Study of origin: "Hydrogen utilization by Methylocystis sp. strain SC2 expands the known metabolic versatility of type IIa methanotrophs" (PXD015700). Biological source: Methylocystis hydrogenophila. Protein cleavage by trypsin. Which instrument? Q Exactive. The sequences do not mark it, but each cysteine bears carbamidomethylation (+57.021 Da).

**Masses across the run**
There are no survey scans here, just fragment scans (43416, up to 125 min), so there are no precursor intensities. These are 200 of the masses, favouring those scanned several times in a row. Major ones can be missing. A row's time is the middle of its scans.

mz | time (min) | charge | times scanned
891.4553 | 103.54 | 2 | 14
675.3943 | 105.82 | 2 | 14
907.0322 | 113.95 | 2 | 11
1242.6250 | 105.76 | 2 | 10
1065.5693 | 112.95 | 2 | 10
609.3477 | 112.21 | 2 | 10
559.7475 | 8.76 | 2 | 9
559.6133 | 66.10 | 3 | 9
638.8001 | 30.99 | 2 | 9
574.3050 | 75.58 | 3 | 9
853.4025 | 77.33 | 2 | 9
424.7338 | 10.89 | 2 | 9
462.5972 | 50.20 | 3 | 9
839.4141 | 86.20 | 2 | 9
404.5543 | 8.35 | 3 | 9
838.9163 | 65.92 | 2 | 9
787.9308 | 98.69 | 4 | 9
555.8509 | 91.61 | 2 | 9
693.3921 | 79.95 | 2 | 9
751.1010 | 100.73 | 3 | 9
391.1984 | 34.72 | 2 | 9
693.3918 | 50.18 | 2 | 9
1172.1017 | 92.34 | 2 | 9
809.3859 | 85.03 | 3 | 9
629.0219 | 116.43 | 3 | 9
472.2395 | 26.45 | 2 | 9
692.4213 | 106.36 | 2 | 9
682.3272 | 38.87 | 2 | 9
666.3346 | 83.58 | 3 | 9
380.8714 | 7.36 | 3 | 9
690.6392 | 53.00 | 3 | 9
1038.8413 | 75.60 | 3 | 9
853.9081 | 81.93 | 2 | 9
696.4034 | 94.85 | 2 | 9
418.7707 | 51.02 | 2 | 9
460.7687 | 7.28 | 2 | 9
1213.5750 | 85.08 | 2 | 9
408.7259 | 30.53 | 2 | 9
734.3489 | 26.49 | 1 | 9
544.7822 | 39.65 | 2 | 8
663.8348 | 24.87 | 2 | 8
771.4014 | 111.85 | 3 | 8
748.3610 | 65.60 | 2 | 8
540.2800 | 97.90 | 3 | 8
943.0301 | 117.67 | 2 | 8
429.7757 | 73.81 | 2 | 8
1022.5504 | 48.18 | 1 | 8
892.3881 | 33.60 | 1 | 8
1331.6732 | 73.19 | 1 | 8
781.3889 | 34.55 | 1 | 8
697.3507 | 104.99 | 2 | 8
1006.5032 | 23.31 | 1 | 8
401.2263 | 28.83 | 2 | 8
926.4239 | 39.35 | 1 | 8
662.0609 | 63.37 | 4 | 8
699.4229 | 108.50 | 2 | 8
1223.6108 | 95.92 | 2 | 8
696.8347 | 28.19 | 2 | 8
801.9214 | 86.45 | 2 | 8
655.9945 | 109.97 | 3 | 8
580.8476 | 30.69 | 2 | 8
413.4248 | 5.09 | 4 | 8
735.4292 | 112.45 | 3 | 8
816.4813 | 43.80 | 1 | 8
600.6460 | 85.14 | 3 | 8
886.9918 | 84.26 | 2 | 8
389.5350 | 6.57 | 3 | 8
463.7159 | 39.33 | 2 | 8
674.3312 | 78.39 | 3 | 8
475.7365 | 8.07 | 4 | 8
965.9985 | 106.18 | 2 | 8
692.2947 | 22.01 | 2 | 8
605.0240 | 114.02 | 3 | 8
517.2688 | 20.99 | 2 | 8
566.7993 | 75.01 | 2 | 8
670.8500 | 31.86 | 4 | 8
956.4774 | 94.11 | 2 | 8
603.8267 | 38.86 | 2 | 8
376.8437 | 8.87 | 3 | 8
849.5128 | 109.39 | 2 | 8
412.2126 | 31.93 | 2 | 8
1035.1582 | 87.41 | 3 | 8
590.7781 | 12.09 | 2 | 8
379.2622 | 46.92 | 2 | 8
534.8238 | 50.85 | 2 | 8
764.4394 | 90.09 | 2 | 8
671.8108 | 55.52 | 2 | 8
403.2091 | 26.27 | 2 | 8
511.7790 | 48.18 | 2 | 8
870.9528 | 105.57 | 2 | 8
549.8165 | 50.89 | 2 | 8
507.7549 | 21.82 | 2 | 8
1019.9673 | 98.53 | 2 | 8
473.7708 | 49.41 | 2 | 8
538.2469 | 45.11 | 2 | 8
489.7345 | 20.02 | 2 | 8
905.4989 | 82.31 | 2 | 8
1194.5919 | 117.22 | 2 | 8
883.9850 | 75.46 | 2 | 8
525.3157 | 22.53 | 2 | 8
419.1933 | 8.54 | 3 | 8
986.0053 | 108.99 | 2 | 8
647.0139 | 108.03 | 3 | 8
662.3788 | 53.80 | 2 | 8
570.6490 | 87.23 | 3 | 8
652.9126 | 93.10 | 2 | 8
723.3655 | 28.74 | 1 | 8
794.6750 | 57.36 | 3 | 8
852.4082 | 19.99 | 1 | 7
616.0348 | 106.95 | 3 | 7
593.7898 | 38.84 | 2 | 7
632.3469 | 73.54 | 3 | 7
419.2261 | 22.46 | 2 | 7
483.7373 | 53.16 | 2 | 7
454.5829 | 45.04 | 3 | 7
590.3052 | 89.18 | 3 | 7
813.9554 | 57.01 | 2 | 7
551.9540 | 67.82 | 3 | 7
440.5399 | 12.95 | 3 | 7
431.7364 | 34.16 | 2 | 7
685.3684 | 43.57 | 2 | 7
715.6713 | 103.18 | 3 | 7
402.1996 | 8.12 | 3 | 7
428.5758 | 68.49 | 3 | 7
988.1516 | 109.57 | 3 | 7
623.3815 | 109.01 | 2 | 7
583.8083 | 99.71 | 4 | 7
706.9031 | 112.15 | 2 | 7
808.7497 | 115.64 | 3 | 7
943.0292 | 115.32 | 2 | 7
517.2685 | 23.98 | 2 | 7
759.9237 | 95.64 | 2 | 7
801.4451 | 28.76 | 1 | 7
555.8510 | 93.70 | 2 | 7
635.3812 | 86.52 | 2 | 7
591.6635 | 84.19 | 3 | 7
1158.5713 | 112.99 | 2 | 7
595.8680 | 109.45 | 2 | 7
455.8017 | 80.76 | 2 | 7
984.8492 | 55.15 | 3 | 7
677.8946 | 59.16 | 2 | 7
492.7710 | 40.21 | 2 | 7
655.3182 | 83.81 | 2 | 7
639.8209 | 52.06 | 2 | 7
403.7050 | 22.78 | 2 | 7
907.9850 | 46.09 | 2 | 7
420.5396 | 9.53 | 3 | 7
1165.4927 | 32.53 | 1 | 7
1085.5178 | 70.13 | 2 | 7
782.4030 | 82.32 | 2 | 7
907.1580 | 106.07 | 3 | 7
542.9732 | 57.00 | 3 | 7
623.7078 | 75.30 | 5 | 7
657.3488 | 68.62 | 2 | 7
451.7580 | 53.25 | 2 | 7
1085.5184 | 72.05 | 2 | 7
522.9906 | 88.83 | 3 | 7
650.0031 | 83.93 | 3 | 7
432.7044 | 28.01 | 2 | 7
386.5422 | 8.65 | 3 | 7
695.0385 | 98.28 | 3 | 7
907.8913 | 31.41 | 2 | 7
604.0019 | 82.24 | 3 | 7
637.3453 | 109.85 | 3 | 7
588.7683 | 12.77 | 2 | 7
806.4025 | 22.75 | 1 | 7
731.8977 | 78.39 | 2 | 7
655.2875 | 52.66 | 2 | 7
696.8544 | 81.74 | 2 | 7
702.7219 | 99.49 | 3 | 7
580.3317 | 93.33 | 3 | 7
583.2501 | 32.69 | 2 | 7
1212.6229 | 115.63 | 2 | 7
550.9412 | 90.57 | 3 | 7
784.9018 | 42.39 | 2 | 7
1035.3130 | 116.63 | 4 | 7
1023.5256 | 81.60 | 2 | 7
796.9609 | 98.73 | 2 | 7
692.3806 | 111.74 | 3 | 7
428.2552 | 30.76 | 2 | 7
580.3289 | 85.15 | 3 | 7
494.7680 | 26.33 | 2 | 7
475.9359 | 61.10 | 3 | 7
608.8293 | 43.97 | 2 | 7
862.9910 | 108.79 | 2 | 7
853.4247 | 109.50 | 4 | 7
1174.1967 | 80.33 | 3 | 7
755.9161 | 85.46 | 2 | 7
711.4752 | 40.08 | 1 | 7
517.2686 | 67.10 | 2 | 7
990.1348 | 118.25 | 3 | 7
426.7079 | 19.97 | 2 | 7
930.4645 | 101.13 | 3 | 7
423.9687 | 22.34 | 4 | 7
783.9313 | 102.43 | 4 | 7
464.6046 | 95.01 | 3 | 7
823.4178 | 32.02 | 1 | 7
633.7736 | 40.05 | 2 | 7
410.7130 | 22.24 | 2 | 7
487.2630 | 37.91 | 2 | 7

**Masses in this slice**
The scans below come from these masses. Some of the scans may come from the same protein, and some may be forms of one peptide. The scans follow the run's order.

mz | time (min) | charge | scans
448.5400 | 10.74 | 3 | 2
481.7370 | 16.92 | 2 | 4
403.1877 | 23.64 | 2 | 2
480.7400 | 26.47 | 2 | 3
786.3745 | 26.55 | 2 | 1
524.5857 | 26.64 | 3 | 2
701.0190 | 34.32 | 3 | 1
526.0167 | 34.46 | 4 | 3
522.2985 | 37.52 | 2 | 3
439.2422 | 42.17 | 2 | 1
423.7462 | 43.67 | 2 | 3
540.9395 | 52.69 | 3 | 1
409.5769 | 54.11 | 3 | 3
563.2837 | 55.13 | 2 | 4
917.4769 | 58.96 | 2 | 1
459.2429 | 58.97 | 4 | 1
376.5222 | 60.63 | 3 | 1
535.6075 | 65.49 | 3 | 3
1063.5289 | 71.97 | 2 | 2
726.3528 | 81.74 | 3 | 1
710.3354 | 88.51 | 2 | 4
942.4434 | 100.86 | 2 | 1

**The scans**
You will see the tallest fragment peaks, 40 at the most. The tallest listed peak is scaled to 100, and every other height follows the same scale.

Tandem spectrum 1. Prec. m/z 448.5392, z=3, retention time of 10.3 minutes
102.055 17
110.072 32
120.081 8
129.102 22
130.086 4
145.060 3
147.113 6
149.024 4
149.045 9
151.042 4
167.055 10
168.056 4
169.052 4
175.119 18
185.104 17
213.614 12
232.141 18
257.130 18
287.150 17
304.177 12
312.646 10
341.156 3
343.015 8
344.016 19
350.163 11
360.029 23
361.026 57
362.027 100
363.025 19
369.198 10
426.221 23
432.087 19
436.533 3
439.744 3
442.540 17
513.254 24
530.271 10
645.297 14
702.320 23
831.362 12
Best match: FRPEDGESGHGR (confidence 0.99)
Annotation:
102.055 → imm E
110.072 → imm H
120.081 → imm F
145.060 → internal-SG
175.119 → y1
185.104 → y3++
213.614 → y4++
232.141 → y2
257.130 → y5++
287.150 → b2-NH3
304.177 → b2
312.646 → y6-H2O++
341.156 → y7-H2O++
350.163 → y7++
369.198 → y3
426.221 → y4
442.540 → precursor-H2O+++
513.254 → y5
530.271 → b4
645.297 → b5
702.320 → b6
831.362 → b7

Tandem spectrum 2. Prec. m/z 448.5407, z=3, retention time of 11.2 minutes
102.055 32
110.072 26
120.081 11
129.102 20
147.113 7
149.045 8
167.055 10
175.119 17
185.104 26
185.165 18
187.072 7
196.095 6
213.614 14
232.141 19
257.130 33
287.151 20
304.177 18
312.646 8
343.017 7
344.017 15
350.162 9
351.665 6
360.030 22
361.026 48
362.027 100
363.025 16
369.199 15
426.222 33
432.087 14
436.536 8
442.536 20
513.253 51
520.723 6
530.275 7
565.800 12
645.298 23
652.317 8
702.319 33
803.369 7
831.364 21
Same precursor as scan 1. Shared peaks include scan 1's y2, y3, y3++, y4, y4++, y5, y5++ and y7++.
Best match: FRPEDGESGHGR (confidence 0.99)
Annotation:
102.055 → imm E
110.072 → imm H
120.081 → imm F
175.119 → y1
185.104 → y3++
187.072 → internal-GE
213.614 → y4++
232.141 → y2
257.130 → y5++
287.151 → b2-NH3
304.177 → b2
312.646 → y6-H2O++
350.162 → y7++
351.665 → b6++
369.199 → y3
426.222 → y4
442.536 → precursor-H2O+++
513.253 → y5
520.723 → y10++
530.275 → b4
645.298 → b5
702.319 → b6
803.369 → a7
831.364 → b7

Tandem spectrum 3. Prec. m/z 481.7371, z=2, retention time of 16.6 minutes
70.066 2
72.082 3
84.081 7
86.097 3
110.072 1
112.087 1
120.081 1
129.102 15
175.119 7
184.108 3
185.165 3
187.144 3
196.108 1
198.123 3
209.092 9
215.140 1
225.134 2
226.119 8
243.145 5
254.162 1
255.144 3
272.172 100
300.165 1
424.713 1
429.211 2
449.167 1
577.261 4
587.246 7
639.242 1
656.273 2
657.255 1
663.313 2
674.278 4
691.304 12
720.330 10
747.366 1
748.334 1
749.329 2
Best match: NKGEFDPR (confidence 0.99)
Annotation:
70.066 → imm P
84.081 → imm K-NH3
112.087 → imm R-NH3
120.081 → imm F
175.119 → y1
225.134 → b2-H2O
226.119 → b2-NH3
243.145 → b2
254.162 → y2-H2O
255.144 → y2-NH3
272.172 → y2
300.165 → b3
424.713 → y7++
429.211 → b4
449.167 → internal-GEFD
663.313 → y5
674.278 → b6-NH3
691.304 → b6
720.330 → y6

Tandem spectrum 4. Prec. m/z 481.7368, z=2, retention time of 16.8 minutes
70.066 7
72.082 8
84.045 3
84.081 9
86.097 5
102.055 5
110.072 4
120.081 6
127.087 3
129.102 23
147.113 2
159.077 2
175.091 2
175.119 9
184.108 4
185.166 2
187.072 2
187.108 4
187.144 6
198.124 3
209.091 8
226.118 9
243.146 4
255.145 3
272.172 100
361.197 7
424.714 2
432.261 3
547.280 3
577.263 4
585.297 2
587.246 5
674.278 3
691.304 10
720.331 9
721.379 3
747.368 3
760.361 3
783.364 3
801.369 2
The same precursor as scan 3 and at about the same time. Recurring here: that scan's b2, b6, y1, y2, y6 and y7++.
Best match: NKGEFDPR (confidence 0.95)
Annotation:
70.066 → imm P
84.045 → imm E-H2O
84.081 → imm K-NH3
102.055 → imm E
120.081 → imm F
159.077 → internal-GE-CO
175.119 → y1
187.072 → internal-GE
226.118 → b2-NH3
243.146 → b2
255.145 → y2-NH3
272.172 → y2
424.714 → y7++
674.278 → b6-NH3
691.304 → b6
720.331 → y6

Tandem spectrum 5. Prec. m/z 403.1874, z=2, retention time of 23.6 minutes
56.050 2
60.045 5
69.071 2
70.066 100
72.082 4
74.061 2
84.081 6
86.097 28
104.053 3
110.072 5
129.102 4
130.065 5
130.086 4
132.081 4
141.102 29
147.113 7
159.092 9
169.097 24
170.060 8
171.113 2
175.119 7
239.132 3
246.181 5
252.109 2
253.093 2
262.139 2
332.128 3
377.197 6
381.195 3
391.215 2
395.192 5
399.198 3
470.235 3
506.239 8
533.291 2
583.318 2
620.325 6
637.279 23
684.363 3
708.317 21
Best match: PAMEAMR (confidence 0.99)
Annotation:
70.066 → imm P
104.053 → imm M
141.102 → a2
169.097 → b2
175.119 → y1
332.128 → internal-AME
377.197 → y3
506.239 → y4
637.279 → y5
708.317 → y6

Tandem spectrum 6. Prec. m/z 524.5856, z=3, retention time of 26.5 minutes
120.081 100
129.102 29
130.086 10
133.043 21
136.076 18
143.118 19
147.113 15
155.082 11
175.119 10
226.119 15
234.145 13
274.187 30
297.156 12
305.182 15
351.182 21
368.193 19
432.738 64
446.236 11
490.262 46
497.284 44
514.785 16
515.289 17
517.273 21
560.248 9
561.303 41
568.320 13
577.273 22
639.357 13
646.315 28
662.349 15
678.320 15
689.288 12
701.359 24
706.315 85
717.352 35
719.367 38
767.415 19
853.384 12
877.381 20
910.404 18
Best match: QRYEEFGTAGQASK (confidence 0.99)
Annotation:
120.081 → imm F
129.102 → y1-H2O
130.086 → y1-NH3
136.076 → imm Y
147.113 → y1
234.145 → y2
305.182 → y3
351.182 → y8-H2O++
490.262 → y5
560.248 → b4-NH3
561.303 → y6
577.273 → b4
662.349 → y7
678.320 → a5
689.288 → b5-NH3
701.359 → y8-H2O
706.315 → b5
719.367 → y8
853.384 → b6
910.404 → b7

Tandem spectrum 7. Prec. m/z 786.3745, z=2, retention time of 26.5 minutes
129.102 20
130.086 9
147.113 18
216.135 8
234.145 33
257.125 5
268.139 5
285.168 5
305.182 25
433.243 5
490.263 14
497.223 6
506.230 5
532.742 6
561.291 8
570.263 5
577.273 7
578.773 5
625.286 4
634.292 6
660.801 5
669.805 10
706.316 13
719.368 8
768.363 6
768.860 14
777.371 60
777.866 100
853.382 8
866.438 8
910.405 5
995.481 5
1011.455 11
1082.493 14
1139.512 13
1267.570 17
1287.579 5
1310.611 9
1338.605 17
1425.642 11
The same neutral mass as scan 6, at another charge and at about the same time. Recurring here: scan 6's b5, b6, b7, y1, y2, y3, y5 and y8.
Best match: QRYEEFGTAGQASK (confidence 0.98)
Annotation:
129.102 → y1-H2O
130.086 → y1-NH3
147.113 → y1
216.135 → y2-H2O
234.145 → y2
257.125 → internal-AGQ
268.139 → b2-NH3
285.168 → b2
305.182 → y3
433.243 → y4
490.263 → y5
497.223 → b8-H2O++
506.230 → b8++
532.742 → b9-H2O++
570.263 → b10++
577.273 → b4
625.286 → b11-H2O++
634.292 → b11++
660.801 → b12-H2O++
669.805 → b12++
706.316 → b5
719.368 → y8
777.371 → precursor-H2O++
777.866 → precursor-NH3++
853.382 → b6
866.438 → y9
910.405 → b7
995.481 → y10
1011.455 → b8
1082.493 → b9
1139.512 → b10
1267.570 → b11
1287.579 → y12
1310.611 → a12
1338.605 → b12
1425.642 → b13

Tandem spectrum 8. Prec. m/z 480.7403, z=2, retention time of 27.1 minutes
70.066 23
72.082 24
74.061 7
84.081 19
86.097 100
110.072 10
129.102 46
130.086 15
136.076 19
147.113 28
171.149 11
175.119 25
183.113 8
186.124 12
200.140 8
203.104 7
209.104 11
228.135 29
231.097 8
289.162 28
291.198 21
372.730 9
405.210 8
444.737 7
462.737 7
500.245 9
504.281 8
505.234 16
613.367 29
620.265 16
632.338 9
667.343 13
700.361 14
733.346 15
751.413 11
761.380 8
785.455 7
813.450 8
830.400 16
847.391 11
Best match: INIDTDNR (confidence 0.99)
Annotation:
74.061 → imm T
86.097 → imm L/I
175.119 → y1
200.140 → a2
228.135 → b2
289.162 → y2
505.234 → y4
620.265 → y5
733.346 → y6
847.391 → y7

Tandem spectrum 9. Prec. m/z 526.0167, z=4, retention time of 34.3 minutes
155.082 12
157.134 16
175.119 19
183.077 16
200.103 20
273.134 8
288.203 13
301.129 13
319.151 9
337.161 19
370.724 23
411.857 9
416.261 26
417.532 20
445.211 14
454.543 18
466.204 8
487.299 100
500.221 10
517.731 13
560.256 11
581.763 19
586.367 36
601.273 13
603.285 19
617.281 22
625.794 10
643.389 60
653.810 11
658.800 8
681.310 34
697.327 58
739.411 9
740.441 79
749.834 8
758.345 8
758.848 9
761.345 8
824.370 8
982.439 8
Best match: AQHYTPHFHNQPGVAQIR (confidence 0.99)
Annotation:
155.082 → internal-PG
175.119 → y1
183.077 → b2-NH3
200.103 → b2
273.134 → internal-HY-CO
288.203 → y2
301.129 → internal-HY
319.151 → b3-H2O
337.161 → b3
370.724 → y7++
411.857 → b10+++
416.261 → y3
454.543 → b11+++
487.299 → y4
500.221 → b4
560.256 → b9++
586.367 → y5
601.273 → b5
617.281 → b10++
643.389 → y6
681.310 → b11++
740.441 → y7
749.834 → b13-NH3++
758.345 → b13++
758.848 → b13++ isotope
761.345 → internal-PHFHNQ

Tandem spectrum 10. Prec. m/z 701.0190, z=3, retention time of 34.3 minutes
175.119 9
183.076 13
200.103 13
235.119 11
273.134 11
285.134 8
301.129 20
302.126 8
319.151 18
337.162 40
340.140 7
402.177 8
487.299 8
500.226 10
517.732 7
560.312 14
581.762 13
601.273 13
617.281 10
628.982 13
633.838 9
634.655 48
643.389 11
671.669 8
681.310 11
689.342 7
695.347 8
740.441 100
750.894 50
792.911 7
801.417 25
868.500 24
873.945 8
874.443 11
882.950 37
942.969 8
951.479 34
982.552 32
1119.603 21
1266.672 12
The same neutral mass as scan 9, at another charge and at about the same time. The peaks in common include that scan's b4, b5, b10++, b11++, y1, y4, y6 and y7.
Best match: AQHYTPHFHNQPGVAQIR (confidence 0.99)
Annotation:
175.119 → y1
183.076 → b2-NH3
200.103 → b2
235.119 → internal-PH
273.134 → internal-HY-CO
285.134 → internal-HF
301.129 → internal-HY
319.151 → b3-H2O
337.162 → b3
402.177 → internal-HYT
487.299 → y4
500.226 → b4
601.273 → b5
617.281 → b10++
633.838 → y11++
634.655 → y16+++
643.389 → y6
681.310 → b11++
695.347 → precursor-NH3+++
740.441 → y7
750.894 → y13++
792.911 → y14-NH3++
801.417 → y14++
868.500 → y8
873.945 → y15-H2O++
874.443 → y15-NH3++
882.950 → y15++
942.969 → y16-NH3++
951.479 → y16++
1119.603 → y10
1266.672 → y11

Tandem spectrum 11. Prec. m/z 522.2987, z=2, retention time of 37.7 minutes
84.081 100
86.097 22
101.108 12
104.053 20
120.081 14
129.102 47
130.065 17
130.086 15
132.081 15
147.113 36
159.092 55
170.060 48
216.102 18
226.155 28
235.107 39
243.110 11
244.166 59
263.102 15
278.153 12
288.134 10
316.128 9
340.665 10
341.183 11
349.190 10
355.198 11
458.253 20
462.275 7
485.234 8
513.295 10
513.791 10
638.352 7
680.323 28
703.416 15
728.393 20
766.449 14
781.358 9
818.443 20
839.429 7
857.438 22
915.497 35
Best match: KPDGAILAMK (confidence 0.99)
Annotation:
84.081 → imm K-NH3
86.097 → imm L/I
101.108 → a1
104.053 → imm M
129.102 → y1-H2O
130.086 → y1-NH3
147.113 → y1
226.155 → b2
278.153 → y2
341.183 → b3
349.190 → y3
458.253 → y9++
462.275 → y4
513.295 → precursor-H2O++
513.791 → precursor-NH3++
703.416 → y7
766.449 → b8
818.443 → y8
915.497 → y9

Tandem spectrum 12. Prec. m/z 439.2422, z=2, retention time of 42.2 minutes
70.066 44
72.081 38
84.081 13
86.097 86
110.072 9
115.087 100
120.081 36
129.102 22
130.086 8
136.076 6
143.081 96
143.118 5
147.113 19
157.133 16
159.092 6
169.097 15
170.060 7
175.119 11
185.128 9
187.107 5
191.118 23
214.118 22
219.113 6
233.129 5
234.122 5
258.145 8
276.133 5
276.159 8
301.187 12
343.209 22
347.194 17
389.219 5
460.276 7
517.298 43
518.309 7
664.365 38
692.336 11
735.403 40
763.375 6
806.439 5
Best match: AAAFGLAEK (confidence 0.99)
Annotation:
84.081 → imm K-NH3
86.097 → imm L/I
115.087 → a2
120.081 → imm F
129.102 → y1-H2O
130.086 → y1-NH3
143.081 → b2
147.113 → y1
157.133 → internal-LA-CO
185.128 → internal-LA
191.118 → internal-AF-CO
214.118 → b3
219.113 → internal-AF
258.145 → y2-H2O
276.133 → internal-AFG
347.194 → y3
389.219 → internal-AFGL
460.276 → y4
517.298 → y5
664.365 → y6
735.403 → y7
806.439 → y8

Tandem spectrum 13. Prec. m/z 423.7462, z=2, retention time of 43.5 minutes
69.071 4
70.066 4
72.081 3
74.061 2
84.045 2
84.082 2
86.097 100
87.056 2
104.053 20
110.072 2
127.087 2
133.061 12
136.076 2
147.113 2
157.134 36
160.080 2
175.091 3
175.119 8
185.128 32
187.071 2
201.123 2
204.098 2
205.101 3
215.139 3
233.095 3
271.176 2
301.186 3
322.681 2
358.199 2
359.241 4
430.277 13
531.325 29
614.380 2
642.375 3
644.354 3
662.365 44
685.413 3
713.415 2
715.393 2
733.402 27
Best match: IAMTAAIR (confidence 0.99)
Annotation:
74.061 → imm T
86.097 → imm L/I
104.053 → imm M
157.134 → a2
175.119 → y1
185.128 → b2
205.101 → internal-MT-CO
233.095 → internal-MT
271.176 → y2-NH3
322.681 → y6-H2O++
358.199 → y7-H2O++
359.241 → y3
430.277 → y4
531.325 → y5
644.354 → y6-H2O
662.365 → y6
715.393 → y7-H2O
733.402 → y7

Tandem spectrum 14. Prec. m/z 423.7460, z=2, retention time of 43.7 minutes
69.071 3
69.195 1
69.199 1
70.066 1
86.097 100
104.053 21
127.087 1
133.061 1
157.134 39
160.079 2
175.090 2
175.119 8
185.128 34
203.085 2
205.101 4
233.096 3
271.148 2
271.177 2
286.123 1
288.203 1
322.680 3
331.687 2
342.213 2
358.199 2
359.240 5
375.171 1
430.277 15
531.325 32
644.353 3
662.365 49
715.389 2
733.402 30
The same precursor as scan 13 and at about the same time. The peaks in common include scan 13's b2, y1, y3, y4, y5, y6 and y7.
Best match: IAMTAAIR (confidence 0.99)
Annotation:
86.097 → imm L/I
104.053 → imm M
157.134 → a2
175.090 → internal-AM-CO
175.119 → y1
185.128 → b2
203.085 → internal-AM
205.101 → internal-MT-CO
233.096 → internal-MT
271.177 → y2-NH3
288.203 → y2
322.680 → y6-H2O++
331.687 → y6++
342.213 → y3-NH3
358.199 → y7-H2O++
359.240 → y3
375.171 → internal-AMTA
430.277 → y4
531.325 → y5
644.353 → y6-H2O
662.365 → y6
715.389 → y7-H2O
733.402 → y7

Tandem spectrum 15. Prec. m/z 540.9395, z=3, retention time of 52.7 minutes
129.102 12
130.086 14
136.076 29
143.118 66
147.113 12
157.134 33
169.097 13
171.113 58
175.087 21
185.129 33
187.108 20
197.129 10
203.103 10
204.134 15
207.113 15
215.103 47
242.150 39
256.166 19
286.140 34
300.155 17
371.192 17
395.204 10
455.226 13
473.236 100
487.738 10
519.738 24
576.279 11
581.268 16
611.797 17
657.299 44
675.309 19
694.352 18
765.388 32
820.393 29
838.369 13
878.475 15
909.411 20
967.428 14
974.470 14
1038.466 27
Best match: VDALAIAM[+15.9949]GTSHGAYK (confidence 0.99)
Annotation:
129.102 → y1-H2O
130.086 → y1-NH3
136.076 → imm Y
147.113 → y1
187.108 → a2
215.103 → b2
256.166 → internal-ALA
286.140 → b3
300.155 → internal-DAL
371.192 → internal-DALA
487.738 → y10-CH4SO++
519.738 → y10++
576.279 → y11++
611.797 → y12++
820.393 → y8
967.428 → y9
974.470 → y10-CH4SO
1038.466 → y10

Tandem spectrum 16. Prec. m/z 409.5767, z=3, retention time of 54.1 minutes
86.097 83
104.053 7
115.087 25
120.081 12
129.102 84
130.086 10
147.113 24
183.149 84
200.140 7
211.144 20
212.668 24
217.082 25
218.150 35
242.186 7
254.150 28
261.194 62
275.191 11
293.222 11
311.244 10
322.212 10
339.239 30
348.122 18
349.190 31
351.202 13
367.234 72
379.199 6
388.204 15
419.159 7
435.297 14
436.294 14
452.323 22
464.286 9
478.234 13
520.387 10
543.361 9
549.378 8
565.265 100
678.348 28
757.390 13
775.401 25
Best match: IKPIPLSEMAK (confidence 0.99)
Annotation:
86.097 → imm L/I
104.053 → imm M
129.102 → y1-H2O
130.086 → y1-NH3
147.113 → y1
183.149 → internal-PI-CO
200.140 → y2-H2O
211.144 → internal-PI
217.082 → internal-SE
218.150 → y2
242.186 → b2
275.191 → b5++
311.244 → a3
322.212 → b3-NH3
339.239 → b3
348.122 → internal-SEM
349.190 → y3
379.199 → y7-H2O++
388.204 → y7++
419.159 → internal-SEMA
435.297 → b4-NH3
436.294 → internal-KPIP
452.323 → b4
478.234 → y4
549.378 → b5
565.265 → y5
678.348 → y6
757.390 → y7-H2O
775.401 → y7

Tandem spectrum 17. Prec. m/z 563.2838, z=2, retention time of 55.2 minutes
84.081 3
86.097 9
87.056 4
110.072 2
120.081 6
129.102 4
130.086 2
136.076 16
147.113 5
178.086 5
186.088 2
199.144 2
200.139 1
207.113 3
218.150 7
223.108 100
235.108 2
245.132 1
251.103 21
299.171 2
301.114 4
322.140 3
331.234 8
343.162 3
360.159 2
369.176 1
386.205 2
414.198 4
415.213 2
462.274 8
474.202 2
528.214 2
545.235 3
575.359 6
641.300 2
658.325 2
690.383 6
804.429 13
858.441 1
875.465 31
Best match: SYANDIMLAK (confidence 0.99)
Annotation:
84.081 → imm K-NH3
86.097 → imm L/I
87.056 → imm N
129.102 → y1-H2O
130.086 → y1-NH3
136.076 → imm Y
147.113 → y1
186.088 → internal-AN
200.139 → y2-H2O
207.113 → internal-YA-CO
218.150 → y2
223.108 → a2
235.108 → internal-YA
245.132 → internal-IM
251.103 → b2
301.114 → internal-AND
322.140 → b3
331.234 → y3
343.162 → internal-NDI
360.159 → internal-DIM
414.198 → internal-ANDI
462.274 → y4
474.202 → internal-NDIM
575.359 → y5
690.383 → y6
804.429 → y7
858.441 → y8-NH3
875.465 → y8

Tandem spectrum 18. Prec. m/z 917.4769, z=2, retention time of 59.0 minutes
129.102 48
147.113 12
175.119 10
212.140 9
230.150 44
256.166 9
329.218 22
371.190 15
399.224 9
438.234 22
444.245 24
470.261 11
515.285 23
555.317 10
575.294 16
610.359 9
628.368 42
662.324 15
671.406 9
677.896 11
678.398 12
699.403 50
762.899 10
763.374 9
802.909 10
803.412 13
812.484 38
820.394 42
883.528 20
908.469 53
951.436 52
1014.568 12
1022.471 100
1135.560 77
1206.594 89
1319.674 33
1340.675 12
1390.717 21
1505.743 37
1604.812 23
Best match: TKVDALAIAMGTSHGAYK (confidence 0.99)
Annotation:
129.102 → y1-H2O
147.113 → y1
212.140 → b2-H2O
230.150 → b2
256.166 → internal-ALA
329.218 → b3
371.190 → internal-DALA
399.224 → internal-VDAL
438.234 → y4
444.245 → b4
515.285 → b5
575.294 → y5
610.359 → b6-H2O
628.368 → b6
662.324 → y6
671.406 → a7
699.403 → b7
762.899 → b16++
763.374 → y7
802.909 → y16++
803.412 → y16++ isotope
812.484 → b8
820.394 → y8
883.528 → b9
908.469 → precursor-H2O++
951.436 → y9
1014.568 → b10
1022.471 → y10
1135.560 → y11
1206.594 → y12
1319.674 → y13
1390.717 → y14
1505.743 → y15
1604.812 → y16

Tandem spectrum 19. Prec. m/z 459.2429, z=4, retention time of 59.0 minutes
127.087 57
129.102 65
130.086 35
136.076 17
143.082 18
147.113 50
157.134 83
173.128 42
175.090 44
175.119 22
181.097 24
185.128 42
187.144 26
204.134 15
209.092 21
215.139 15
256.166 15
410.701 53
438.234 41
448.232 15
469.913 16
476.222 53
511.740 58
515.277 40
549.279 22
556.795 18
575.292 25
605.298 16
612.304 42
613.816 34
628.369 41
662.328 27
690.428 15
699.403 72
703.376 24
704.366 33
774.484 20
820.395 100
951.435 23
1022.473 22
Same neutral mass as scan 18, in a different charge state and at about the same time. Shared peaks include scan 18's b7, y1, y4, y5, y6, y8, y9 and y10.
Best match: TKVDALAIAMGTSHGAYK (confidence 0.99)
Annotation:
129.102 → y1-H2O
130.086 → y1-NH3
136.076 → imm Y
147.113 → y1
157.134 → internal-AL-CO
185.128 → internal-AL
256.166 → internal-ALA
410.701 → y8++
438.234 → y4
476.222 → y9++
511.740 → y10++
515.277 → b5
575.292 → y5
628.369 → b6
662.328 → y6
699.403 → b7
820.395 → y8
951.435 → y9
1022.473 → y10

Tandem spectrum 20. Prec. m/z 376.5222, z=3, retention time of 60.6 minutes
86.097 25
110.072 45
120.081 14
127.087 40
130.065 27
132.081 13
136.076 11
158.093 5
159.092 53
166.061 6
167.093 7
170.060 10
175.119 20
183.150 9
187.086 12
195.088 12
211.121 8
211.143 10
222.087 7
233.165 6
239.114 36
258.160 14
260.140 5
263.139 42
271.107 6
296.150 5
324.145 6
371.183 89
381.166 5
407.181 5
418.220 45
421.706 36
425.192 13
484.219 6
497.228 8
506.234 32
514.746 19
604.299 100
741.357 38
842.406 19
Best match: VWTHWGWR (confidence 0.99)
Annotation:
110.072 → imm H
158.093 → y1-NH3
159.092 → imm W
175.119 → y1
211.121 → internal-TH-CO
239.114 → internal-TH
258.160 → a2
296.150 → internal-HW-CO
324.145 → internal-HW
371.183 → y5++
381.166 → internal-HWG
407.181 → internal-WTH-H2O
418.220 → y3
421.706 → y6++
425.192 → internal-WTH
506.234 → y7-NH3++
514.746 → y7++
604.299 → y4
741.357 → y5
842.406 → y6

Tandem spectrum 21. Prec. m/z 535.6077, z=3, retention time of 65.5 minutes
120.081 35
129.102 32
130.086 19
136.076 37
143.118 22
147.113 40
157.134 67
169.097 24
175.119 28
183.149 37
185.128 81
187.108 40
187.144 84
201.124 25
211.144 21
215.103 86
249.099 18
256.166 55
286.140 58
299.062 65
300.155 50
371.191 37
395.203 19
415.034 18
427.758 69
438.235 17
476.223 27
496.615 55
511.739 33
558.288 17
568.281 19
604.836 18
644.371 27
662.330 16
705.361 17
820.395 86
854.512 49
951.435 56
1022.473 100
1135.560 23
Relative to scan 15, this peptide measures about 16.00 Da lighter. Shared peaks include that scan's b2, b3, y1 and y8. Moved by the same mass, divided by the ion's charge: scan 15's y9 to 951.435, y10 to 1022.473, y10++ to 511.739, y11++ to 568.281.
Best match: VDALAIAMGTSHGAYK (confidence 0.99)
Annotation:
129.102 → y1-H2O
130.086 → y1-NH3
136.076 → imm Y
147.113 → y1
157.134 → internal-AL-CO
185.128 → internal-AL
187.108 → a2
215.103 → b2
256.166 → internal-ALA
286.140 → b3
300.155 → internal-DAL
371.191 → internal-DALA
438.235 → y4
476.223 → y9++
511.739 → y10++
568.281 → y11++
662.330 → y6
820.395 → y8
951.435 → y9
1022.473 → y10
1135.560 → y11

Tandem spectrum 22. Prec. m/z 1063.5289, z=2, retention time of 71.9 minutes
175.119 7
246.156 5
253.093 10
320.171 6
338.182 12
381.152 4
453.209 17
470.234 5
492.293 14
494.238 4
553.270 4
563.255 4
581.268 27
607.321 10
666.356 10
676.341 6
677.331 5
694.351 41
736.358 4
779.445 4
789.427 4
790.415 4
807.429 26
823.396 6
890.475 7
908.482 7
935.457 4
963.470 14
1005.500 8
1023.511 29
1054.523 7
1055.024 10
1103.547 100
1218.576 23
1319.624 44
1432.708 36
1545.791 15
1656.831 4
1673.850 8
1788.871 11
Best match: LSHDQLLTDPAQAEDFVAR (confidence 0.99)
Annotation:
175.119 → y1
246.156 → y2
253.093 → internal-HD
320.171 → b3-H2O
338.182 → b3
381.152 → internal-HDQ
453.209 → b4
492.293 → y4
494.238 → internal-HDQL
553.270 → a5
563.255 → b5-H2O
581.268 → b5
607.321 → y5
666.356 → a6
676.341 → b6-H2O
677.331 → b6-NH3
694.351 → b6
736.358 → y6
779.445 → a7
789.427 → b7-H2O
790.415 → b7-NH3
807.429 → b7
890.475 → b8-H2O
908.482 → b8
935.457 → y8
963.470 → y17++
1005.500 → b9-H2O
1023.511 → b9
1054.523 → precursor-H2O++
1055.024 → precursor-NH3++
1103.547 → y10
1218.576 → y11
1319.624 → y12
1432.708 → y13
1545.791 → y14
1656.831 → y15-NH3
1673.850 → y15
1788.871 → y16

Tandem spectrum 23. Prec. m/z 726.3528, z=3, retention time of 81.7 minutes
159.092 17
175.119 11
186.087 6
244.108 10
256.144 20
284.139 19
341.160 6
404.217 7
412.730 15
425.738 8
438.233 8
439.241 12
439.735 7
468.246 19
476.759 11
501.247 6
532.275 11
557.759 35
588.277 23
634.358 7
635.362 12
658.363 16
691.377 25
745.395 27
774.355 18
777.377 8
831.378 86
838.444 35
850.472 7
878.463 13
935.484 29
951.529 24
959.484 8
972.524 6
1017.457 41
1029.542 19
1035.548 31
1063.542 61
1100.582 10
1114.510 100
Best match: GGPGR[+14.0157]PVGWGQPWGWSYYR (confidence 0.85); else something else (confidence 0.15)
Annotation:
159.092 → imm W
175.119 → y1
186.087 → internal-GQ
244.108 → internal-GW
256.144 → internal-PW-CO
284.139 → internal-PW
341.160 → internal-PWG
439.241 → b5
439.735 → b9++
468.246 → b10++
501.247 → y3
532.275 → b11++
557.759 → y8++
588.277 → y4
635.362 → b7
774.355 → y5
831.378 → y6
850.472 → a9
878.463 → b9
935.484 → b10
1017.457 → y7
1035.548 → a11
1063.542 → b11
1114.510 → y8

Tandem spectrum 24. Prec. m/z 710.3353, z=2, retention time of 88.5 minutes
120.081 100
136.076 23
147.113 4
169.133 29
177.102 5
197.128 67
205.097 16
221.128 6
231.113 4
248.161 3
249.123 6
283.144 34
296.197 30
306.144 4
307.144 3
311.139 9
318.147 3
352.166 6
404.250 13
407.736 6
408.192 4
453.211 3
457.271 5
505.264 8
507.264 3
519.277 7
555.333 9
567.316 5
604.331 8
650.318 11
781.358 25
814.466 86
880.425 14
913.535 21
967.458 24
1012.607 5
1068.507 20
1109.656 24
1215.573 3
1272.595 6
Best match: FGFTSVMMDGSLK (confidence 0.99)
Annotation:
120.081 → imm F
147.113 → y1
177.102 → a2
205.097 → b2
306.144 → internal-GFT
318.147 → internal-SVM
352.166 → b3
404.250 → y4
453.211 → b4
519.277 → y5
650.318 → y6
781.358 → y7
880.425 → y8
967.458 → y9
1068.507 → y10
1215.573 → y11
1272.595 → y12

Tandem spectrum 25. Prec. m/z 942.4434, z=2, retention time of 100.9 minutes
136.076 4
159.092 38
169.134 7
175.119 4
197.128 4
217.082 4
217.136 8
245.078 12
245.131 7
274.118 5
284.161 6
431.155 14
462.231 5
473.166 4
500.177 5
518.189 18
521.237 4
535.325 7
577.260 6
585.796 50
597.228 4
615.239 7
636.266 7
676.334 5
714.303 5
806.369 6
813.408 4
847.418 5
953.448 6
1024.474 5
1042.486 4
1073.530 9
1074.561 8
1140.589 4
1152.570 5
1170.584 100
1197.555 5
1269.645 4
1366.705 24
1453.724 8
Best match: DEWSPVPPYYDGLFAK (confidence 0.99)
Annotation:
136.076 → imm Y
159.092 → imm W
169.134 → internal-PV-CO
197.128 → internal-PV
217.082 → a2
245.078 → b2
274.118 → internal-WS
284.161 → internal-SPV
431.155 → b3
500.177 → b4-H2O
518.189 → b4
521.237 → internal-PPYY
535.325 → y5
585.796 → y10++
597.228 → b5-H2O
615.239 → b5
636.266 → internal-PPYYD
714.303 → b6
813.408 → y7
1073.530 → y9
1152.570 → y10-H2O
1170.584 → y10
1269.645 → y11
1366.705 → y12
1453.724 → y13

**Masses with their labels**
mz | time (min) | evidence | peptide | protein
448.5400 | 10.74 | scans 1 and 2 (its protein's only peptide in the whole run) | FRPEDGESGHGR | Uncharacterized protein (A0ABX6EIH3) (rests on one peptide)
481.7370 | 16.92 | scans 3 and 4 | NKGEFDPR | Fructose-1,6-bisphosphate aldolase (A0ABX6EH90)
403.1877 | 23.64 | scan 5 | PAMEAMR | Fructose-1,6-bisphosphate aldolase (A0ABX6EH90)
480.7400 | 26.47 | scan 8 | INIDTDNR | Fructose-1,6-bisphosphate aldolase (A0ABX6EH90)
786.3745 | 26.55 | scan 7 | QRYEEFGTAGQASK | Fructose-1,6-bisphosphate aldolase (A0ABX6EH90)
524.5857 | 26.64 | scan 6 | QRYEEFGTAGQASK | Fructose-1,6-bisphosphate aldolase (A0ABX6EH90)
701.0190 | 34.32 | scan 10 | AQHYTPHFHNQPGVAQIR | Zinc-finger domain-containing protein (A0A3G8M6W8)
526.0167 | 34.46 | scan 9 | AQHYTPHFHNQPGVAQIR | Zinc-finger domain-containing protein (A0A3G8M6W8)
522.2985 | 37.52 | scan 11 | KPDGAILAMK | Fructose-1,6-bisphosphate aldolase (A0ABX6EH90)
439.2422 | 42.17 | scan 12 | AAAFGLAEK | Surface-adhesin protein E-like domain-containing protein (A0ABX6EMJ8)
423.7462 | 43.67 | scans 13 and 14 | IAMTAAIR | Fructose-1,6-bisphosphate aldolase (A0ABX6EH90)
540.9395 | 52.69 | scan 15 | VDALAIAM[+15.9949]GTSHGAYK | Fructose-1,6-bisphosphate aldolase (A0ABX6EH90)
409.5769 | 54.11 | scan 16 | IKPIPLSEMAK | Fructose-1,6-bisphosphate aldolase (A0ABX6EH90)
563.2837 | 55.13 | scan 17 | SYANDIMLAK | Fructose-1,6-bisphosphate aldolase (A0ABX6EH90)
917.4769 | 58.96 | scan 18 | TKVDALAIAMGTSHGAYK | Fructose-1,6-bisphosphate aldolase (A0ABX6EH90)
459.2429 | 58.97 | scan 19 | TKVDALAIAMGTSHGAYK | Fructose-1,6-bisphosphate aldolase (A0ABX6EH90)
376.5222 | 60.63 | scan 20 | VWTHWGWR | Sulfur globule protein (A0ABX6EGL0)
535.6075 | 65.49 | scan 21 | VDALAIAMGTSHGAYK | Fructose-1,6-bisphosphate aldolase (A0ABX6EH90)
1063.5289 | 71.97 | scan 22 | LSHDQLLTDPAQAEDFVAR | Fructose-1,6-bisphosphate aldolase (A0ABX6EH90)
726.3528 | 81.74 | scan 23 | GGPGR[+14.0157]PVGWGQPWGWSYYR | Sulfur globule protein (A0ABX6EGL0)
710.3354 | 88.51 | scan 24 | FGFTSVMMDGSLK | Fructose-1,6-bisphosphate aldolase (A0ABX6EH90)
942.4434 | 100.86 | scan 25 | DEWSPVPPYYDGLFAK | Surface-adhesin protein E-like domain-containing protein (A0ABX6EMJ8)

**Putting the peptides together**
- Scans 3, 4, 5, 6, 7, 8, 11, 13, 14, 15, 16, 17, 18, 19, 21, 22 and 24: 12 peptides of Fructose-1,6-bisphosphate aldolase (F7D13_06815, A0ABX6EH90, Methylocystis rosea). These scans cover residues 55-64, 97-109, 166-202, 206-215, 274-289, 295-302, 307-313 and 318-342 of its 360 residues.
- Scans 12 and 25: 2 peptides of Surface-adhesin protein E-like domain-containing protein (F7D13_14060, A0ABX6EMJ8, Methylocystis rosea). These scans cover residues 64-72 and 114-129 of its 148 residues.
- Scans 20 and 23: 2 peptides of Sulfur globule protein (F7D13_03075, A0ABX6EGL0, Methylocystis rosea). These scans cover residues 61-79 and 116-123 of its 141 residues.